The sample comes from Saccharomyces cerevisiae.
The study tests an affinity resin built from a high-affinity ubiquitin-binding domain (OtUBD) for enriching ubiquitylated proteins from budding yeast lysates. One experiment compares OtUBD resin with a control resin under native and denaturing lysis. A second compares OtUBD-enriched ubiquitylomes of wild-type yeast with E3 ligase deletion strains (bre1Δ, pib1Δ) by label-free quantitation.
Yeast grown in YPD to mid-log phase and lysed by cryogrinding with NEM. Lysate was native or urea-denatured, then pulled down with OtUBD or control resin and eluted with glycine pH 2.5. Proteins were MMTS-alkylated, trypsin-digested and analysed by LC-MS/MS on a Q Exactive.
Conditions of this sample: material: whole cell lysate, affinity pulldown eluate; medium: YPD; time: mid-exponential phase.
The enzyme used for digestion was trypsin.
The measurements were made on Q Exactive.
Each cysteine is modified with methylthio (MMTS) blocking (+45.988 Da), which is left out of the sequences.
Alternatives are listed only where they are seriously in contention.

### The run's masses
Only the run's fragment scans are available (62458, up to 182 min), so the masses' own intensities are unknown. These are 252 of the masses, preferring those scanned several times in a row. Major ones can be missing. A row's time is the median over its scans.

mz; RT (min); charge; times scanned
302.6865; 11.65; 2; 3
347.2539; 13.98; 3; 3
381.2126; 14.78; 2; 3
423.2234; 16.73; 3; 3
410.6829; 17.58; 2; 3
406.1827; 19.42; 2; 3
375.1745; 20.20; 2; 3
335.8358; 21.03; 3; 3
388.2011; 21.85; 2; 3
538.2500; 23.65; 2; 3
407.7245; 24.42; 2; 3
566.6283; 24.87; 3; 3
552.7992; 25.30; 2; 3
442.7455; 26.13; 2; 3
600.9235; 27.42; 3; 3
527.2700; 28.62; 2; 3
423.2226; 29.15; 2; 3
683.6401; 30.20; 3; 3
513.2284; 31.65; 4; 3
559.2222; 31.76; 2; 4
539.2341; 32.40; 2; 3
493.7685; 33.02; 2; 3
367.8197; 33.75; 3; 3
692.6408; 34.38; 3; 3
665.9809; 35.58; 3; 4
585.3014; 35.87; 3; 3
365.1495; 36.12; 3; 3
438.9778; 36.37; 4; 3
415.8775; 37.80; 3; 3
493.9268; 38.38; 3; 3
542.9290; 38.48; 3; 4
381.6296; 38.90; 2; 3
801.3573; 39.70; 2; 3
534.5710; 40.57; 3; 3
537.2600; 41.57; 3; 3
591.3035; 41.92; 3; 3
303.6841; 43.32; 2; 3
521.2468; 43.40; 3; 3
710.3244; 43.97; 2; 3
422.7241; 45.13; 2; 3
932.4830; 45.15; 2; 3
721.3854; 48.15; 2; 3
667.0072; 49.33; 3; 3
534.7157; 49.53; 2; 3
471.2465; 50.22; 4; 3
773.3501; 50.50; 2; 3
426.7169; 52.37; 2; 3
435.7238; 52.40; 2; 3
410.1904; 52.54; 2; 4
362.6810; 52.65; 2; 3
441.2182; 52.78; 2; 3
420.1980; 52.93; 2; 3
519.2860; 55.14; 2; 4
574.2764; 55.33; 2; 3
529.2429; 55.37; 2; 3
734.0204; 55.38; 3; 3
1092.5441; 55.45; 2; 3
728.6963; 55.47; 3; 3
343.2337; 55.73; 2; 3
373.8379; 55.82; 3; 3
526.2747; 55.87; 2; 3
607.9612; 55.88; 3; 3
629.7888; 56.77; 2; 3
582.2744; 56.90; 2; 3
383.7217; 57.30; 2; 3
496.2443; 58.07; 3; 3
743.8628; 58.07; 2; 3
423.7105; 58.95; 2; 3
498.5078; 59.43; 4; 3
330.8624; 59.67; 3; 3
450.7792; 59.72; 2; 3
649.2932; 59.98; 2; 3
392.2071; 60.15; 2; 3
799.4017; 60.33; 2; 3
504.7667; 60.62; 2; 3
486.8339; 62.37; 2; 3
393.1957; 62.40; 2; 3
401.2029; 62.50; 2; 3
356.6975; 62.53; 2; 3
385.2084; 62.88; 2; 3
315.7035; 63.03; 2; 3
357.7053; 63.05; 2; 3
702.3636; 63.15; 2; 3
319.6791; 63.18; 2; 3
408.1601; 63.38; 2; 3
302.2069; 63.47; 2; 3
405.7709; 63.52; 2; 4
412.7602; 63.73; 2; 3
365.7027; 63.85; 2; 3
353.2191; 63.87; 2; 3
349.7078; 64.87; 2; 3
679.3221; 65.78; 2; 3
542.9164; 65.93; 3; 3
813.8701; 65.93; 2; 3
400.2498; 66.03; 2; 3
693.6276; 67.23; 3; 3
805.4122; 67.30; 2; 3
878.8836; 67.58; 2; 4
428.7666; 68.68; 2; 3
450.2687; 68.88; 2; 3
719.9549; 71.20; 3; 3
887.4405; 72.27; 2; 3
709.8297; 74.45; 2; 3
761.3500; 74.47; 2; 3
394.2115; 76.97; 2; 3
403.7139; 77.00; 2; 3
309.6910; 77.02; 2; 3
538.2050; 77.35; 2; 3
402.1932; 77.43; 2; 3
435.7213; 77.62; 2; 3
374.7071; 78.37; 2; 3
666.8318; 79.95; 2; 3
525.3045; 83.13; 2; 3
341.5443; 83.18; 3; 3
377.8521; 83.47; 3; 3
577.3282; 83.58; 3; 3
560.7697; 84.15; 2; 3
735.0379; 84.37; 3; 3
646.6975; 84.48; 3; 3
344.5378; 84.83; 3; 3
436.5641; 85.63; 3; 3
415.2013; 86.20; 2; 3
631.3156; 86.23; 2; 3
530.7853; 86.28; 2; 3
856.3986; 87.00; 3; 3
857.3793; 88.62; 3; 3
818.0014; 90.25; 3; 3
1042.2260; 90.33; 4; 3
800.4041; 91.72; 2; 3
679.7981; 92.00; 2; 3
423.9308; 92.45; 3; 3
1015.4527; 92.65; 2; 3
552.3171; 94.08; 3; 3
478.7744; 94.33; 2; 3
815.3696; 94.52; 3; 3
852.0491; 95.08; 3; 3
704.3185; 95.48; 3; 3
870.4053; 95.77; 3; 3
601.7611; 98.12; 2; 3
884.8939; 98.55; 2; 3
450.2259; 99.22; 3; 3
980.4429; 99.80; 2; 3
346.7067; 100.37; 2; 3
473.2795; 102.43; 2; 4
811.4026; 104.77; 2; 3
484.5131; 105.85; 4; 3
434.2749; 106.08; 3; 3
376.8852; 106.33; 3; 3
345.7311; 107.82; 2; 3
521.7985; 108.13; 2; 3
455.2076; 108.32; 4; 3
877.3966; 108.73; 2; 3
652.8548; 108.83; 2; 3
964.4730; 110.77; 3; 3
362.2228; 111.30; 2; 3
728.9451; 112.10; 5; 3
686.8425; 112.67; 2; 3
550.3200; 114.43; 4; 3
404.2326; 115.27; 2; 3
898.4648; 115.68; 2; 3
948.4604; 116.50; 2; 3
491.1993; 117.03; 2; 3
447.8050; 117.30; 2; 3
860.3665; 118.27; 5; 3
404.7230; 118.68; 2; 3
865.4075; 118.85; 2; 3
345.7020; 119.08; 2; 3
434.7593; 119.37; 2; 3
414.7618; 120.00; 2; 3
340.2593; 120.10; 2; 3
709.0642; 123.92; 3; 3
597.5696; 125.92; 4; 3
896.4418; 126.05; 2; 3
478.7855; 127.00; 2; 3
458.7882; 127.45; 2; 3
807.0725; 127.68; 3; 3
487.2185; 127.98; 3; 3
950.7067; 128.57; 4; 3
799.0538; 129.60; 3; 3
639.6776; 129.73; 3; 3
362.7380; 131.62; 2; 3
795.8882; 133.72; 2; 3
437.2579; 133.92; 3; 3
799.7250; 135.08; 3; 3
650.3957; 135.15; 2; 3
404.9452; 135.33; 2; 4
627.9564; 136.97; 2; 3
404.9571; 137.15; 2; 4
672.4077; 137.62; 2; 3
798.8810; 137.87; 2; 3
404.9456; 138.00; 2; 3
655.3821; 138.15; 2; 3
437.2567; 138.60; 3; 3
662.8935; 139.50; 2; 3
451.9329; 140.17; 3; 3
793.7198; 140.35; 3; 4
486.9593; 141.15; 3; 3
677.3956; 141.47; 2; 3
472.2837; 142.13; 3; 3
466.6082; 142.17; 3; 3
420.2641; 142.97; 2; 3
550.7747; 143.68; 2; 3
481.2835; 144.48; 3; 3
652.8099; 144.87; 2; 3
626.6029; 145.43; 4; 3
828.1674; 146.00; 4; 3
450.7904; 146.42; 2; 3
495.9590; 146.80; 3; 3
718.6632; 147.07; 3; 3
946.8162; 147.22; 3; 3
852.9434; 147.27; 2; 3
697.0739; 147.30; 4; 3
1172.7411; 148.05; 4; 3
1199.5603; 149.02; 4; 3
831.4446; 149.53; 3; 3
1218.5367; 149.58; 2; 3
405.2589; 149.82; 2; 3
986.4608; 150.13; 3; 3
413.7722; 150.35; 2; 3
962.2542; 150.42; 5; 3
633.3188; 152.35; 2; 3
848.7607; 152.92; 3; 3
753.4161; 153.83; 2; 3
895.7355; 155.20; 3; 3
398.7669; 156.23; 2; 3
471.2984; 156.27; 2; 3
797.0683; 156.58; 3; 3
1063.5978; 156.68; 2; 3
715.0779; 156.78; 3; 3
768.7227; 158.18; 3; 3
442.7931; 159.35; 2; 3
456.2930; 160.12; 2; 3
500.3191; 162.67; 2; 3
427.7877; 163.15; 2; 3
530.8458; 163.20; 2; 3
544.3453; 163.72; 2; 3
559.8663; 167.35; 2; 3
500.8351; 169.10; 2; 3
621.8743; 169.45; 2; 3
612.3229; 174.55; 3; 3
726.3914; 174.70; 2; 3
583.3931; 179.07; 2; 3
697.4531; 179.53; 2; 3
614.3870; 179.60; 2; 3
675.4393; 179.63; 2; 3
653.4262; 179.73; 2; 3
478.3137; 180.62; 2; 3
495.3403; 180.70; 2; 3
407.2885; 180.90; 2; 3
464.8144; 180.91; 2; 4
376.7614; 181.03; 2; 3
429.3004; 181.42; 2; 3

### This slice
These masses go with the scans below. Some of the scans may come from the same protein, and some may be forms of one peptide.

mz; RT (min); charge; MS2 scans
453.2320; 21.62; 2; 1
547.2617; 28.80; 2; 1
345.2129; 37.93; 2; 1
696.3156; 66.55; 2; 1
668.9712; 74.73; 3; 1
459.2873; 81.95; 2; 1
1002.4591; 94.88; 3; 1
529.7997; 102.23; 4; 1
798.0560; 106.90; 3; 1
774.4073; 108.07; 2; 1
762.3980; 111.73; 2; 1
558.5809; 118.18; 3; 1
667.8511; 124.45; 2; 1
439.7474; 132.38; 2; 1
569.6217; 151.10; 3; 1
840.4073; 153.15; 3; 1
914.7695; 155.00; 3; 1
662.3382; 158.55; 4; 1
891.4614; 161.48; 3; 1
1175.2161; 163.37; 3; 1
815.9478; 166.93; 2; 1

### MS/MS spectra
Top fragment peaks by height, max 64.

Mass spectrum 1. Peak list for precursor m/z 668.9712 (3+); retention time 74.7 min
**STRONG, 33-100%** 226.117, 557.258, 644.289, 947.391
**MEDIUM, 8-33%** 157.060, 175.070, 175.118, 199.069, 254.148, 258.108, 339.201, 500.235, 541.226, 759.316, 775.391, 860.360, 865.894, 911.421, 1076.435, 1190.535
Marked peaks:
b2-18 157.06
b2 175.07
y1 175.12
internal-PQ 226.12
b3-18 258.11
internal-PQI 339.20
y4 500.24
y5 557.26
y6 644.29
y7 759.32
y8 860.36
y9 947.39
y10 1076.44
Ranking: {"SSTPQISDIESTDSGGMHR": "99%"}
Source protein: Transposon Ty1-DR3 Gag-Pol polyprotein (TY1B-DR3, Q99231) (or a close relative)

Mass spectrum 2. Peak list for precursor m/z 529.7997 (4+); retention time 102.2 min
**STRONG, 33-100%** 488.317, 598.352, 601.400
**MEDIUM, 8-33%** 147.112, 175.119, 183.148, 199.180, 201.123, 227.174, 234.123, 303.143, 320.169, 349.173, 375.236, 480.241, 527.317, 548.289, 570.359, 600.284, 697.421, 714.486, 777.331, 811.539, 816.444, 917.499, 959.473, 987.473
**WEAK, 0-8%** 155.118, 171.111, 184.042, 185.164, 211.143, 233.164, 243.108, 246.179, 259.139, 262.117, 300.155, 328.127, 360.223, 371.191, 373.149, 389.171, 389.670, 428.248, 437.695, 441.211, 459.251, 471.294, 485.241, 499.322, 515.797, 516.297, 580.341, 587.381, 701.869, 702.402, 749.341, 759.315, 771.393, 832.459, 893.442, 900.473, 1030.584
Marked peaks:
y1 147.11
b2-17 211.14
y2 246.18
internal-VAE 300.16
y3 360.22
internal-AEVA 371.19
b4 428.25
y8(2+) 459.25
a5 499.32
y9(2+) 515.80
y9(2+)+i 516.30
b5 527.32
y5-17 570.36
b6-18 580.34
y5 587.38
b6 598.35
b7 697.42
y12-17(2+) 701.87
y6 702.40
y7 816.44
y8-17 900.47
y8 917.50
y9 1030.58
Ranking: {"KVAEVAVQNFITNDKVNVK": "99%"}
Source protein: Eukaryotic peptide chain release factor subunit 1 (SUP45, P12385)

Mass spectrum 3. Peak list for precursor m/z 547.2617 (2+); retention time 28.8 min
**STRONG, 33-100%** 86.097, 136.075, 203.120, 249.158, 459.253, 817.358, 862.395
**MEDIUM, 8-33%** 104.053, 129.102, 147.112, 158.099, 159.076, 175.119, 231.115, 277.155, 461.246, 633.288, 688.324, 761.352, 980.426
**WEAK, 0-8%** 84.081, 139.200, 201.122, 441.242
Marked peaks:
Imm-K-17 84.08
Imm-L/I 86.10
y1-18 129.10
Imm-Y 136.08
y1 147.11
a2 249.16
b2 277.16
y4-18 441.24
y4 459.25
y6 688.32
y7 817.36
y8 980.43
Ranking: {"IYENDPNTK": "99%"}
Source protein: Delta(7)-sterol 5(6)-desaturase ERG3 (ERG3, P32353)

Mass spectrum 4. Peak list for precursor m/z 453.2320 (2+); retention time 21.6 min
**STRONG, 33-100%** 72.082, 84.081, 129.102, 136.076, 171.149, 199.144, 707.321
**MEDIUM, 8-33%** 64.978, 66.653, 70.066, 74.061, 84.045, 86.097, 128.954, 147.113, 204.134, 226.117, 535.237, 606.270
Marked peaks:
Imm-V 72.08
Imm-T 74.06
Imm-E-18 84.05
Imm-K-17 84.08
y1-18 129.10
y1 147.11
a2 171.15
b2 199.14
y2 204.13
y5 535.24
y6 606.27
y7 707.32
Ranking: {"VVTASEDGK": "99%"}
Source protein: Periodic tryptophan protein 2 (PWP2, P25635)

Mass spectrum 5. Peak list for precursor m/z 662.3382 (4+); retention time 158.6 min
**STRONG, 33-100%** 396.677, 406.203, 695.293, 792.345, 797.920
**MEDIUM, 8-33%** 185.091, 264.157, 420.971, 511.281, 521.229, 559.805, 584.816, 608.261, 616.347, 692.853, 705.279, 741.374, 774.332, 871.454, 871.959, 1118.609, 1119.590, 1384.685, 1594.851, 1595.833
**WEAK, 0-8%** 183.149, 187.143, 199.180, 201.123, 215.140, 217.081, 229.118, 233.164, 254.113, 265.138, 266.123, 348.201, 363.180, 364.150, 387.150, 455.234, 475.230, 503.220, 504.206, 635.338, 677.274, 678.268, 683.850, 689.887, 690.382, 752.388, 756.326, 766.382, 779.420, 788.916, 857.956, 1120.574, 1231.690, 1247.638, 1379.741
Marked peaks:
a2 183.15
internal-PS 185.09
internal-TD 217.08
internal-HQ 266.12
b3 348.20
internal-FTD 364.15
internal-PSSN[Deamidated] 387.15
y8(2+) 396.68
y4 406.20
y5-18 503.22
y5-17 504.21
y5 521.23
b9(2+) 559.81
y6 608.26
b10(2+) 616.35
y7-17 678.27
b11(2+) 689.89
y7 695.29
y8-18 774.33
b13-18(2+) 788.92
y8 792.35
b13(2+) 797.92
b14(2+) 871.45
b14(2+)+i 871.96
b9 1118.61
b10 1231.69
Ranking: {"LPHQFRPIEIFTDFLPSSN[Deamidated]GSSR": "90%"}
Source protein: Exosome complex component RRP42 (RRP42, Q12277)

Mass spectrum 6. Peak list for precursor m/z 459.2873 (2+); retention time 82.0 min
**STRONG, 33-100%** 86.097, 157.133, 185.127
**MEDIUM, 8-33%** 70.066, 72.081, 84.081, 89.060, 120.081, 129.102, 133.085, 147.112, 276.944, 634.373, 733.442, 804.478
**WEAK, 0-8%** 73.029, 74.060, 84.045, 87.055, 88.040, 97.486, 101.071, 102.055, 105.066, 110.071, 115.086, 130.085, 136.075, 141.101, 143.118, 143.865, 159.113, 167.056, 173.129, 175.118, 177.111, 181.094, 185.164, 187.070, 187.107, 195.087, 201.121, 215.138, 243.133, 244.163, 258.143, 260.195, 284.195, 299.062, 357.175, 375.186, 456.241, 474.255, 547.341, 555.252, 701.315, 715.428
Marked peaks:
Imm-V 72.08
Imm-K-17 84.08
Imm-L/I 86.10
y1-18 129.10
y1-17 130.09
y1 147.11
a2 157.13
internal-VS-28 159.11
internal-SL-28 173.13
b2 185.13
internal-VS 187.11
internal-SL 201.12
internal-AVS 258.14
y2 260.20
b3 284.20
internal-SSSL 375.19
y5 547.34
y6 634.37
y7-18 715.43
y7 733.44
y8 804.48
Ranking: {"LAVSSSLIK": "99%"}
Source protein: Nucleoporin NUP188 (NUP188, P52593)

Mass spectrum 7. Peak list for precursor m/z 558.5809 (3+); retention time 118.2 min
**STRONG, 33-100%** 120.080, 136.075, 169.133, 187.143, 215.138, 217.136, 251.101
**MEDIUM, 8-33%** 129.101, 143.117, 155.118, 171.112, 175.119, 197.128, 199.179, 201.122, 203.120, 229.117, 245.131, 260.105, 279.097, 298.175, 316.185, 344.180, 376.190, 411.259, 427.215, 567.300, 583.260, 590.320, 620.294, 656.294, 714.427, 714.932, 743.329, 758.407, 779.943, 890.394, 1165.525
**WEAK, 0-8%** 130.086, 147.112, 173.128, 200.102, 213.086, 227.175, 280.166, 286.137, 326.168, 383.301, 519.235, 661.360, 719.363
Marked peaks:
Imm-F 120.08
y1-18 129.10
y1-17 130.09
Imm-Y 136.08
y1 147.11
a2 251.10
internal-MGA 260.11
b2 279.10
y4 519.24
y10(2+) 583.26
y5 656.29
y6 743.33
y7 890.39
y10 1165.53
Ranking: {"DYVMGAFFSHDQEK": "99%"}
Source protein: Periodic tryptophan protein 2 (PWP2, P25635)

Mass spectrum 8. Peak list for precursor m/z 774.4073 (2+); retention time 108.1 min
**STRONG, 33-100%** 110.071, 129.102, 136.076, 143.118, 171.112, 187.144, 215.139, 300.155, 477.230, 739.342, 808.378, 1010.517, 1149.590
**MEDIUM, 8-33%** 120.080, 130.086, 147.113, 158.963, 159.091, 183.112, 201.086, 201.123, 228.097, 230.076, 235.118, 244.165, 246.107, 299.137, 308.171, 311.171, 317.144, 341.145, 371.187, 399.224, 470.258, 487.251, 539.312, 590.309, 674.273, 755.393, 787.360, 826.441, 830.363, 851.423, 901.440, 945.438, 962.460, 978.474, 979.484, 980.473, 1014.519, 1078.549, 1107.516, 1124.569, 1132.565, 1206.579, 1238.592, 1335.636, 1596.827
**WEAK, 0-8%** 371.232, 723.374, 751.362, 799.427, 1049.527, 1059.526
Marked peaks:
Imm-F 120.08
y1-18 129.10
y1-17 130.09
a2 143.12
y1 147.11
b2 171.11
b3 300.16
b4 399.22
b5 470.26
y4 477.23
y5 590.31
y7 851.42
y8-17 962.46
y8 979.48
y9 1078.55
y10-17 1132.57
y10 1149.59
Ranking: {"VAEVAVQNFITNDK": "99%"}
Source protein: Eukaryotic peptide chain release factor subunit 1 (SUP45, P12385)
Apparently also in the isolation window: VKPGADEGFIYYDNTWNNPSATDTYKK [z=4] - y6 755.39, b9 901.44, y9 1010.52, b10 1014.52, y11 1238.59

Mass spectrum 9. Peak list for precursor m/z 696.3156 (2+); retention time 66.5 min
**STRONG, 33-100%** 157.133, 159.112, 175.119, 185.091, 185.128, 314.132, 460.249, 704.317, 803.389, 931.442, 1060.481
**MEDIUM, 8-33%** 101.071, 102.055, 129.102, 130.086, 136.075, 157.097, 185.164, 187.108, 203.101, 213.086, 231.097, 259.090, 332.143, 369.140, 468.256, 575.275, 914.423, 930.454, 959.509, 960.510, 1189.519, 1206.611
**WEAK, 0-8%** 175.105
Marked peaks:
Imm-E 102.06
y1-18 129.10
y1-17 130.09
a2 175.11
b2-18 185.09
b2 203.10
b3-18 314.13
b3 332.14
y9 1060.48
y10 1189.52
Ranking: {"TTENDSPNKEEK": "60%"}
Source protein: ATP-dependent RNA helicase ROK1 (ROK1, P45818), if the peptide is right

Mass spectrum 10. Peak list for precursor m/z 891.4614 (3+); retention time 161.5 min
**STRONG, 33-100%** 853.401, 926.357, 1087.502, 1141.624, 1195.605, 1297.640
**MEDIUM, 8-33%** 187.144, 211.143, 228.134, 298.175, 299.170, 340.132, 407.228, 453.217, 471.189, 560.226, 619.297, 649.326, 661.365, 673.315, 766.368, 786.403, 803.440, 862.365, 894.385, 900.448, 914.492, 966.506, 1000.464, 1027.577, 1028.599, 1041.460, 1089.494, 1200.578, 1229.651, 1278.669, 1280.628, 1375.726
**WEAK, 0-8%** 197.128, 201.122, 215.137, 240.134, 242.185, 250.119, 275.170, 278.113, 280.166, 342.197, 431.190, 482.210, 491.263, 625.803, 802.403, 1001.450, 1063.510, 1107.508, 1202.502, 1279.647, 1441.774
Marked peaks:
b4-17(2+) 197.13
internal-LS 201.12
internal-IP 211.14
internal-IN 228.13
b2 242.19
internal-NY-28 250.12
y2 275.17
internal-NY 278.11
internal-PLS-18 280.17
internal-PLS 298.18
internal-PAFD 431.19
y5 619.30
y11(2+) 649.33
internal-PAFDEL 673.32
y6 766.37
y7 853.40
b8 914.49
y8 1000.46
b9 1027.58
y9 1087.50
b10 1141.62
y10 1200.58
y11-18 1279.65
y11-17 1280.63
y11 1297.64
b12 1375.73
Ranking: {"KIPAFDELINYAPLSFSFTNEQK": "99%"}
Source protein: Vacuolar membrane protease (PFF1, P38244) (or a close relative)

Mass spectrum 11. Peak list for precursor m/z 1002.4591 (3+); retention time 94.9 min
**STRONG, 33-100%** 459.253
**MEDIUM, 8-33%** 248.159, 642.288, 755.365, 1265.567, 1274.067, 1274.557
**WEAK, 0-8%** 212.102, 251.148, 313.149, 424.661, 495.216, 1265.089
Marked peaks:
internal-PN 212.10
y2 248.16
internal-PNT 313.15
y4 459.25
b4 495.22
b5 642.29
b6 755.37
b21-17(2+) 1265.57
b21(2+) 1274.07
Ranking: {"EVEHFIKEVEGDDNDRIYENDPNTK": "60%"}
Source protein: Delta(7)-sterol 5(6)-desaturase ERG3 (ERG3, P32353), if the peptide is right

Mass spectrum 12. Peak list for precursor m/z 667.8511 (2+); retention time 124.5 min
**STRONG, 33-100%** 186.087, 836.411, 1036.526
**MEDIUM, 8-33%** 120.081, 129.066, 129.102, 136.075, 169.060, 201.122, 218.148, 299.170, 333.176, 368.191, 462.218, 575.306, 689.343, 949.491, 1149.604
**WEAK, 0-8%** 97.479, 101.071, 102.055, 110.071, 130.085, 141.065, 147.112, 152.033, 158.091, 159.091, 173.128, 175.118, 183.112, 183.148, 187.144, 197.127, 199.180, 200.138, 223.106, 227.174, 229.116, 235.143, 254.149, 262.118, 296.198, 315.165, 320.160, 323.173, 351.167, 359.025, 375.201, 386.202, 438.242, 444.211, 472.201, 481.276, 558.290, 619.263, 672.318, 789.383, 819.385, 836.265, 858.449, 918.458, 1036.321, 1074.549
Marked peaks:
Imm-Q 101.07
Imm-E 102.06
Imm-F 120.08
y1-18 129.10
y1-17 130.09
y1 147.11
a2 158.09
b2-17 169.06
b2 186.09
y2-18 200.14
y2-17 201.12
y2 218.15
internal-FN 262.12
b3 299.17
y3-18 315.17
y3 333.18
b4-18 368.19
internal-IFN 375.20
b4 386.20
y4-18 444.21
y4 462.22
internal-NIED 472.20
b5-18 481.28
y5 575.31
y6-17 672.32
y6 689.34
y7-17 819.39
y7 836.41
y8 949.49
y9 1036.53
y10 1149.60
Ranking: {"GQISIFNIEDAK": "99%"}
Source protein: Periodic tryptophan protein 2 (PWP2, P25635)

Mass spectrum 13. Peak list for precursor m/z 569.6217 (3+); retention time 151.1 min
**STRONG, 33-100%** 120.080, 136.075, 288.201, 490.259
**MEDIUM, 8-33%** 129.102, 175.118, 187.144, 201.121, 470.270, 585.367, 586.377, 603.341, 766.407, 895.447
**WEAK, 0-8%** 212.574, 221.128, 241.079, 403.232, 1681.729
Marked peaks:
Imm-F 120.08
Imm-Y 136.08
y1 175.12
internal-LS 201.12
y2 288.20
y3 403.23
y4 490.26
y5 603.34
y6 766.41
y7 895.45
Ranking: {"FKFNFQEYLSDIR": "99%"}
Source protein: Glutathione transferase 3 (GTT3, P39996)

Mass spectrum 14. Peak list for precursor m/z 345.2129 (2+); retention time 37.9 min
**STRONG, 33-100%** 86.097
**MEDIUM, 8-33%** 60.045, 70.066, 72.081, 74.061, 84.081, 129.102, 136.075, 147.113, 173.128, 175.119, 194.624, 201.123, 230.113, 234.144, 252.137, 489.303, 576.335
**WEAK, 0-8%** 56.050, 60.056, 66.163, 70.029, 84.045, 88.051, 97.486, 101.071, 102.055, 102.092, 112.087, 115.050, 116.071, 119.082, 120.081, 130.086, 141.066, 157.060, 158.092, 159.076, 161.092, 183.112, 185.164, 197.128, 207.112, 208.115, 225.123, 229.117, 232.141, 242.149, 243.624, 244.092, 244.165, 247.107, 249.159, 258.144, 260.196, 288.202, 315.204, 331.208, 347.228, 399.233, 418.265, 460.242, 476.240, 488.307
Marked peaks:
Imm-S 60.05
Imm-K-17 84.08
Imm-L/I 86.10
y1-18 129.10
y1-17 130.09
internal-SA-18 141.07
y1 147.11
internal-SA 159.08
a2 173.13
b2-18 183.11
b2 201.12
internal-SAA 230.11
y2 234.14
a3 244.17
y3 347.23
y4 418.27
y5 489.30
y6 576.34
Ranking: {"LSAALSK": "95%"}
Source protein: Nucleoporin NUP188 (NUP188, P52593)

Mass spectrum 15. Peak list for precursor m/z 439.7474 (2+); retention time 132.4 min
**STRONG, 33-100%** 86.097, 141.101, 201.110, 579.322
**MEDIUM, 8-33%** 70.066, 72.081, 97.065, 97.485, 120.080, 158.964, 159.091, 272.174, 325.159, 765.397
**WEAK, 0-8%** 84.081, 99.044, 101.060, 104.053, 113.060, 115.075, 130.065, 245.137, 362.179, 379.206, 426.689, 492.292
Marked peaks:
Imm-L/I 86.10
Imm-F 120.08
Imm-W 159.09
a2 272.17
y3-17 362.18
y3 379.21
y4 492.29
y5 579.32
y6 765.40
Ranking: {"IWSIFGR": "99%"}
Source protein: Periodic tryptophan protein 2 (PWP2, P25635)

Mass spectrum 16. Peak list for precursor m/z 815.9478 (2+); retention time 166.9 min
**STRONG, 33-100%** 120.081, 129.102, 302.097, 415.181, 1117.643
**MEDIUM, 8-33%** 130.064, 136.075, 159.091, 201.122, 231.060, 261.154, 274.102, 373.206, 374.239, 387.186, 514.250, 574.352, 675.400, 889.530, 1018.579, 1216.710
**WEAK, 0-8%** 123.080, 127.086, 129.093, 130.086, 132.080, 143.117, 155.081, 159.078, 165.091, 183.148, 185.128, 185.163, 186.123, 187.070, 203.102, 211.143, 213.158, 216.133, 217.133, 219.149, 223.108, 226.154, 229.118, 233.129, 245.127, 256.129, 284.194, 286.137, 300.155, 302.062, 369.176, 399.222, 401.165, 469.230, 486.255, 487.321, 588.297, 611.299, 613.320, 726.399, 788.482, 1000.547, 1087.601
Marked peaks:
y1-18 129.10
y1-17 130.09
internal-DA-28 159.08
internal-AL 185.13
internal-LV-28 185.16
internal-DA 187.07
internal-SL 201.12
internal-LV 213.16
internal-VE 229.12
b2 231.06
y2 261.15
a3 274.10
internal-ALV 284.19
internal-DAL 300.16
b3 302.10
y3 374.24
a4 387.19
internal-DALV 399.22
b4 415.18
a5 486.26
y4 487.32
b5 514.25
y5 574.35
b6 613.32
y6 675.40
y7 788.48
y8 889.53
y9 1018.58
y10 1117.64
y11 1216.71
Ranking: {"DDALVVETITSLLNK": "99%"}
Source protein: Exosome complex component RRP42 (RRP42, Q12277)

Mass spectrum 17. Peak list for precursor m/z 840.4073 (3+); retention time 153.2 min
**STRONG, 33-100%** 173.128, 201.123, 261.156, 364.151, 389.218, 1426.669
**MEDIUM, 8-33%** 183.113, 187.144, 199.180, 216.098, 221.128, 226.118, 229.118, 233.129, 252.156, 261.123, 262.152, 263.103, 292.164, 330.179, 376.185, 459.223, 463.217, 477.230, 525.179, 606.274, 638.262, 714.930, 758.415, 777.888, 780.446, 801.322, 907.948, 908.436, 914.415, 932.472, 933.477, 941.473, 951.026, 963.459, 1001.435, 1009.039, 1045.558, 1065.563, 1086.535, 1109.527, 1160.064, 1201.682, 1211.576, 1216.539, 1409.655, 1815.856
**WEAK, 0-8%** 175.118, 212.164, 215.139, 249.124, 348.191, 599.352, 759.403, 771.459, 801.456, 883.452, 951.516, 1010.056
Marked peaks:
a2 173.13
b2-18 183.11
b2 201.12
internal-NT 216.10
internal-TF-28 221.13
internal-DI 229.12
internal-PY-28 233.13
internal-TF 249.12
internal-PY 261.12
y2 261.16
internal-FD 263.10
internal-YK 292.16
b3-18 330.18
b3 348.19
internal-TFD 364.15
y3 376.19
internal-PYK 389.22
b4 463.22
internal-TFDI 477.23
y4 525.18
internal-PYKPI 599.35
y5 638.26
y13(2+) 777.89
y6 801.32
y15(2+) 907.95
y7 914.42
b16-18(2+) 932.47
b16(2+) 941.47
y16-18(2+) 963.46
y8 1001.44
y18(2+) 1086.54
y19(2+) 1160.06
y10 1216.54
y12-17 1409.66
y12 1426.67
Ranking: {"VTFDIEPYKPINTSLYLCDNK": "99%"}
Source protein: Eukaryotic peptide chain release factor subunit 1 (SUP45, P12385)

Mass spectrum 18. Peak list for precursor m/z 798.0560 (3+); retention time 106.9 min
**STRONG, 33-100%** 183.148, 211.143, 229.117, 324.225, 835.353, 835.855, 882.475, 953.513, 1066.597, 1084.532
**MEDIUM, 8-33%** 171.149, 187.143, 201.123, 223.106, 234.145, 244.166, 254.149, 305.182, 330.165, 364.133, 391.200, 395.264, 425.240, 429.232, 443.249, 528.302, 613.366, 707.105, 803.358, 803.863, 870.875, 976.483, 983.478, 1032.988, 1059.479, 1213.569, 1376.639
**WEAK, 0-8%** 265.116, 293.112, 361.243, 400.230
Marked peaks:
a2 201.12
b2 229.12
y2 234.15
y3 305.18
b4 425.24
y15-64(2+) 803.36
y15-64(2+)+i 803.86
y15(2+) 835.35
y15(2+)+i 835.86
y16(2+) 870.88
Ranking: {"LDVPLLAPM[Oxidation]SQSNTHESSYASK as its M+1 isotope": "90%"}
Source protein: Transposon Ty1-DR3 Gag-Pol polyprotein (TY1B-DR3, Q99231) (or a close relative)

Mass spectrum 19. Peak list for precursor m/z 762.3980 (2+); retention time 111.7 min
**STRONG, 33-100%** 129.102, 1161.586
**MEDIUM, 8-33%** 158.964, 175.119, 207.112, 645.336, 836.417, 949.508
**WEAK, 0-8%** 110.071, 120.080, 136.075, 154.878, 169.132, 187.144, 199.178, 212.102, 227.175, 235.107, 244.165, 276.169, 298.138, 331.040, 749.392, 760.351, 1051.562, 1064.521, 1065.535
Marked peaks:
Imm-F 120.08
y1 175.12
a2 207.11
b2 235.11
internal-FK 276.17
y6 749.39
y7 836.42
y8 949.51
y10 1161.59
Ranking: {"SFKPDISFNEALR": "99%"}
Source protein: UBX domain-containing protein 2 (UBX2, Q04228)

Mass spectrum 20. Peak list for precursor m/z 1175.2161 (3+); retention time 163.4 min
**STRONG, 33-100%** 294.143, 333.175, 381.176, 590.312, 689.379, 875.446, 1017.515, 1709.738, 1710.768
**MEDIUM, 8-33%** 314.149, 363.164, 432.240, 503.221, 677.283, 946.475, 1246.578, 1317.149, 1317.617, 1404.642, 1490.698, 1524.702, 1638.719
Marked peaks:
b3-18 294.14
y3 333.18
b4-18 381.18
y4 432.24
internal-PSFGN 503.22
y6 590.31
y7 689.38
y9 875.45
y10 946.48
y11 1017.52
y13 1246.58
y25(2+) 1317.15
y15 1524.70
y16 1638.72
y17 1709.74
Ranking: {"[Acetyl]-ATPSFGNSSPQLTFTHVANFMNDAAADVSAVDAK": "90%"}
Source protein: Nucleoporin NUP188 (NUP188, P52593)

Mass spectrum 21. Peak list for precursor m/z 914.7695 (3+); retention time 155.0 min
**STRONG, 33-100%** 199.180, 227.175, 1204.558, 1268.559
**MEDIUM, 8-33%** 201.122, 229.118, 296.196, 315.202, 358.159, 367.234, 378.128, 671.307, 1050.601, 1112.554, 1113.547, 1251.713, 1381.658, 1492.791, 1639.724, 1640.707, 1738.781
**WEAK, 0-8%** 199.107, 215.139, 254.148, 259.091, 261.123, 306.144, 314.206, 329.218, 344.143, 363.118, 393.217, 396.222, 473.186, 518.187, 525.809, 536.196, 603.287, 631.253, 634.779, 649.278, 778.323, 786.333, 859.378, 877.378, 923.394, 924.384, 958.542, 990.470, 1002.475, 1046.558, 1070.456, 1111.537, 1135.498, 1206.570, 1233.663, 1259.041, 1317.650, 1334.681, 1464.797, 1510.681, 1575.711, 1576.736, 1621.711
Marked peaks:
internal-PT 199.11
a2 199.18
internal-IS 201.12
b2 227.18
internal-DL 229.12
internal-EE 259.09
b3-18 296.20
internal-SAF 306.14
b3 314.21
y3-64 329.22
internal-DDL 344.14
internal-DLE 358.16
b4-18 367.23
internal-FDD 378.13
y3 393.22
internal-DDLE 473.19
y10(2+) 634.78
y5 671.31
y6 786.33
y7 923.39
y8 1070.46
y10-64 1204.56
y10 1268.56
y11-64 1317.65
y11 1381.66
y12 1510.68
y13-18 1621.71
y13 1639.72
y14 1738.78
Ranking: {"LISAFDDLEVEELPTFHDYDM[Oxidation]VK": "99%"}
Source protein: Exosome complex component RRP42 (RRP42, Q12277)

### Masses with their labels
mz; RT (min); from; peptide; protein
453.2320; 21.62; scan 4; VVTASEDGK; PWP2
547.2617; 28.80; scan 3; IYENDPNTK; ERG3
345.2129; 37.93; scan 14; LSAALSK; NUP188
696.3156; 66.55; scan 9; TTENDSPNKEEK (uncertain); ROK1, if the peptide is right
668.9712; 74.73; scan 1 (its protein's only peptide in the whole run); SSTPQISDIESTDSGGMHR; TY1B-DR3 (or a close relative) (rests on one peptide)
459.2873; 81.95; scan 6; LAVSSSLIK; NUP188
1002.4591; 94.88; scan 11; EVEHFIKEVEGDDNDRIYENDPNTK (uncertain); ERG3, if the peptide is right
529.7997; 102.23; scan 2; KVAEVAVQNFITNDKVNVK; SUP45
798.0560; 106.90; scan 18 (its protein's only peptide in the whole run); LDVPLLAPM[Oxidation]SQSNTHESSYASK as its M+1 isotope; TY1B-DR3 (or a close relative) (rests on one peptide)
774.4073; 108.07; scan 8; VAEVAVQNFITNDK; SUP45
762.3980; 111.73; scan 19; SFKPDISFNEALR; UBX2
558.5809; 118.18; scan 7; DYVMGAFFSHDQEK; PWP2
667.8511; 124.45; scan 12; GQISIFNIEDAK; PWP2
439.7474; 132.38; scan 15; IWSIFGR; PWP2
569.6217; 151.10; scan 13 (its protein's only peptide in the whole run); FKFNFQEYLSDIR; GTT3 (rests on one peptide)
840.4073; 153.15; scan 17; VTFDIEPYKPINTSLYLCDNK; SUP45
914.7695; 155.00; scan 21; LISAFDDLEVEELPTFHDYDM[Oxidation]VK; RRP42
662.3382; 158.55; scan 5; LPHQFRPIEIFTDFLPSSN[Deamidated]GSSR; RRP42
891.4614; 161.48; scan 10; KIPAFDELINYAPLSFSFTNEQK; PFF1 (or a close relative)
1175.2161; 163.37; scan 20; [Acetyl]-ATPSFGNSSPQLTFTHVANFMNDAAADVSAVDAK; NUP188
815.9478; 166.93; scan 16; DDALVVETITSLLNK; RRP42

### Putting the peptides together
- Scans 1 and 18: 2 peptides of Transposon Ty1-DR3 Gag-Pol polyprotein (TY1B-DR3, Q99231). These scans cover residues 1004-1044 of its 1755 residues. Each could also come from a close relative.
- Scans 2, 8 and 17: 3 peptides of Eukaryotic peptide chain release factor subunit 1 (SUP45, P12385). These scans cover residues 107-127 and 201-219 of its 437 residues.
- Scans 4, 7, 12 and 15: 4 peptides of Periodic tryptophan protein 2 (PWP2, P25635). These scans cover residues 192-205, 360-368, 499-505 and 537-548 of its 923 residues.
- Scans 5, 16 and 21: 3 peptides of Exosome complex component RRP42 (RRP42, Q12277). These scans cover residues 27-49, 87-101 and 157-179 of its 265 residues.
- Scans 6, 14 and 20: 3 peptides of Nucleoporin NUP188 (NUP188, P52593). These scans cover residues 2-35, 1541-1549 and 1598-1604 of its 1655 residues.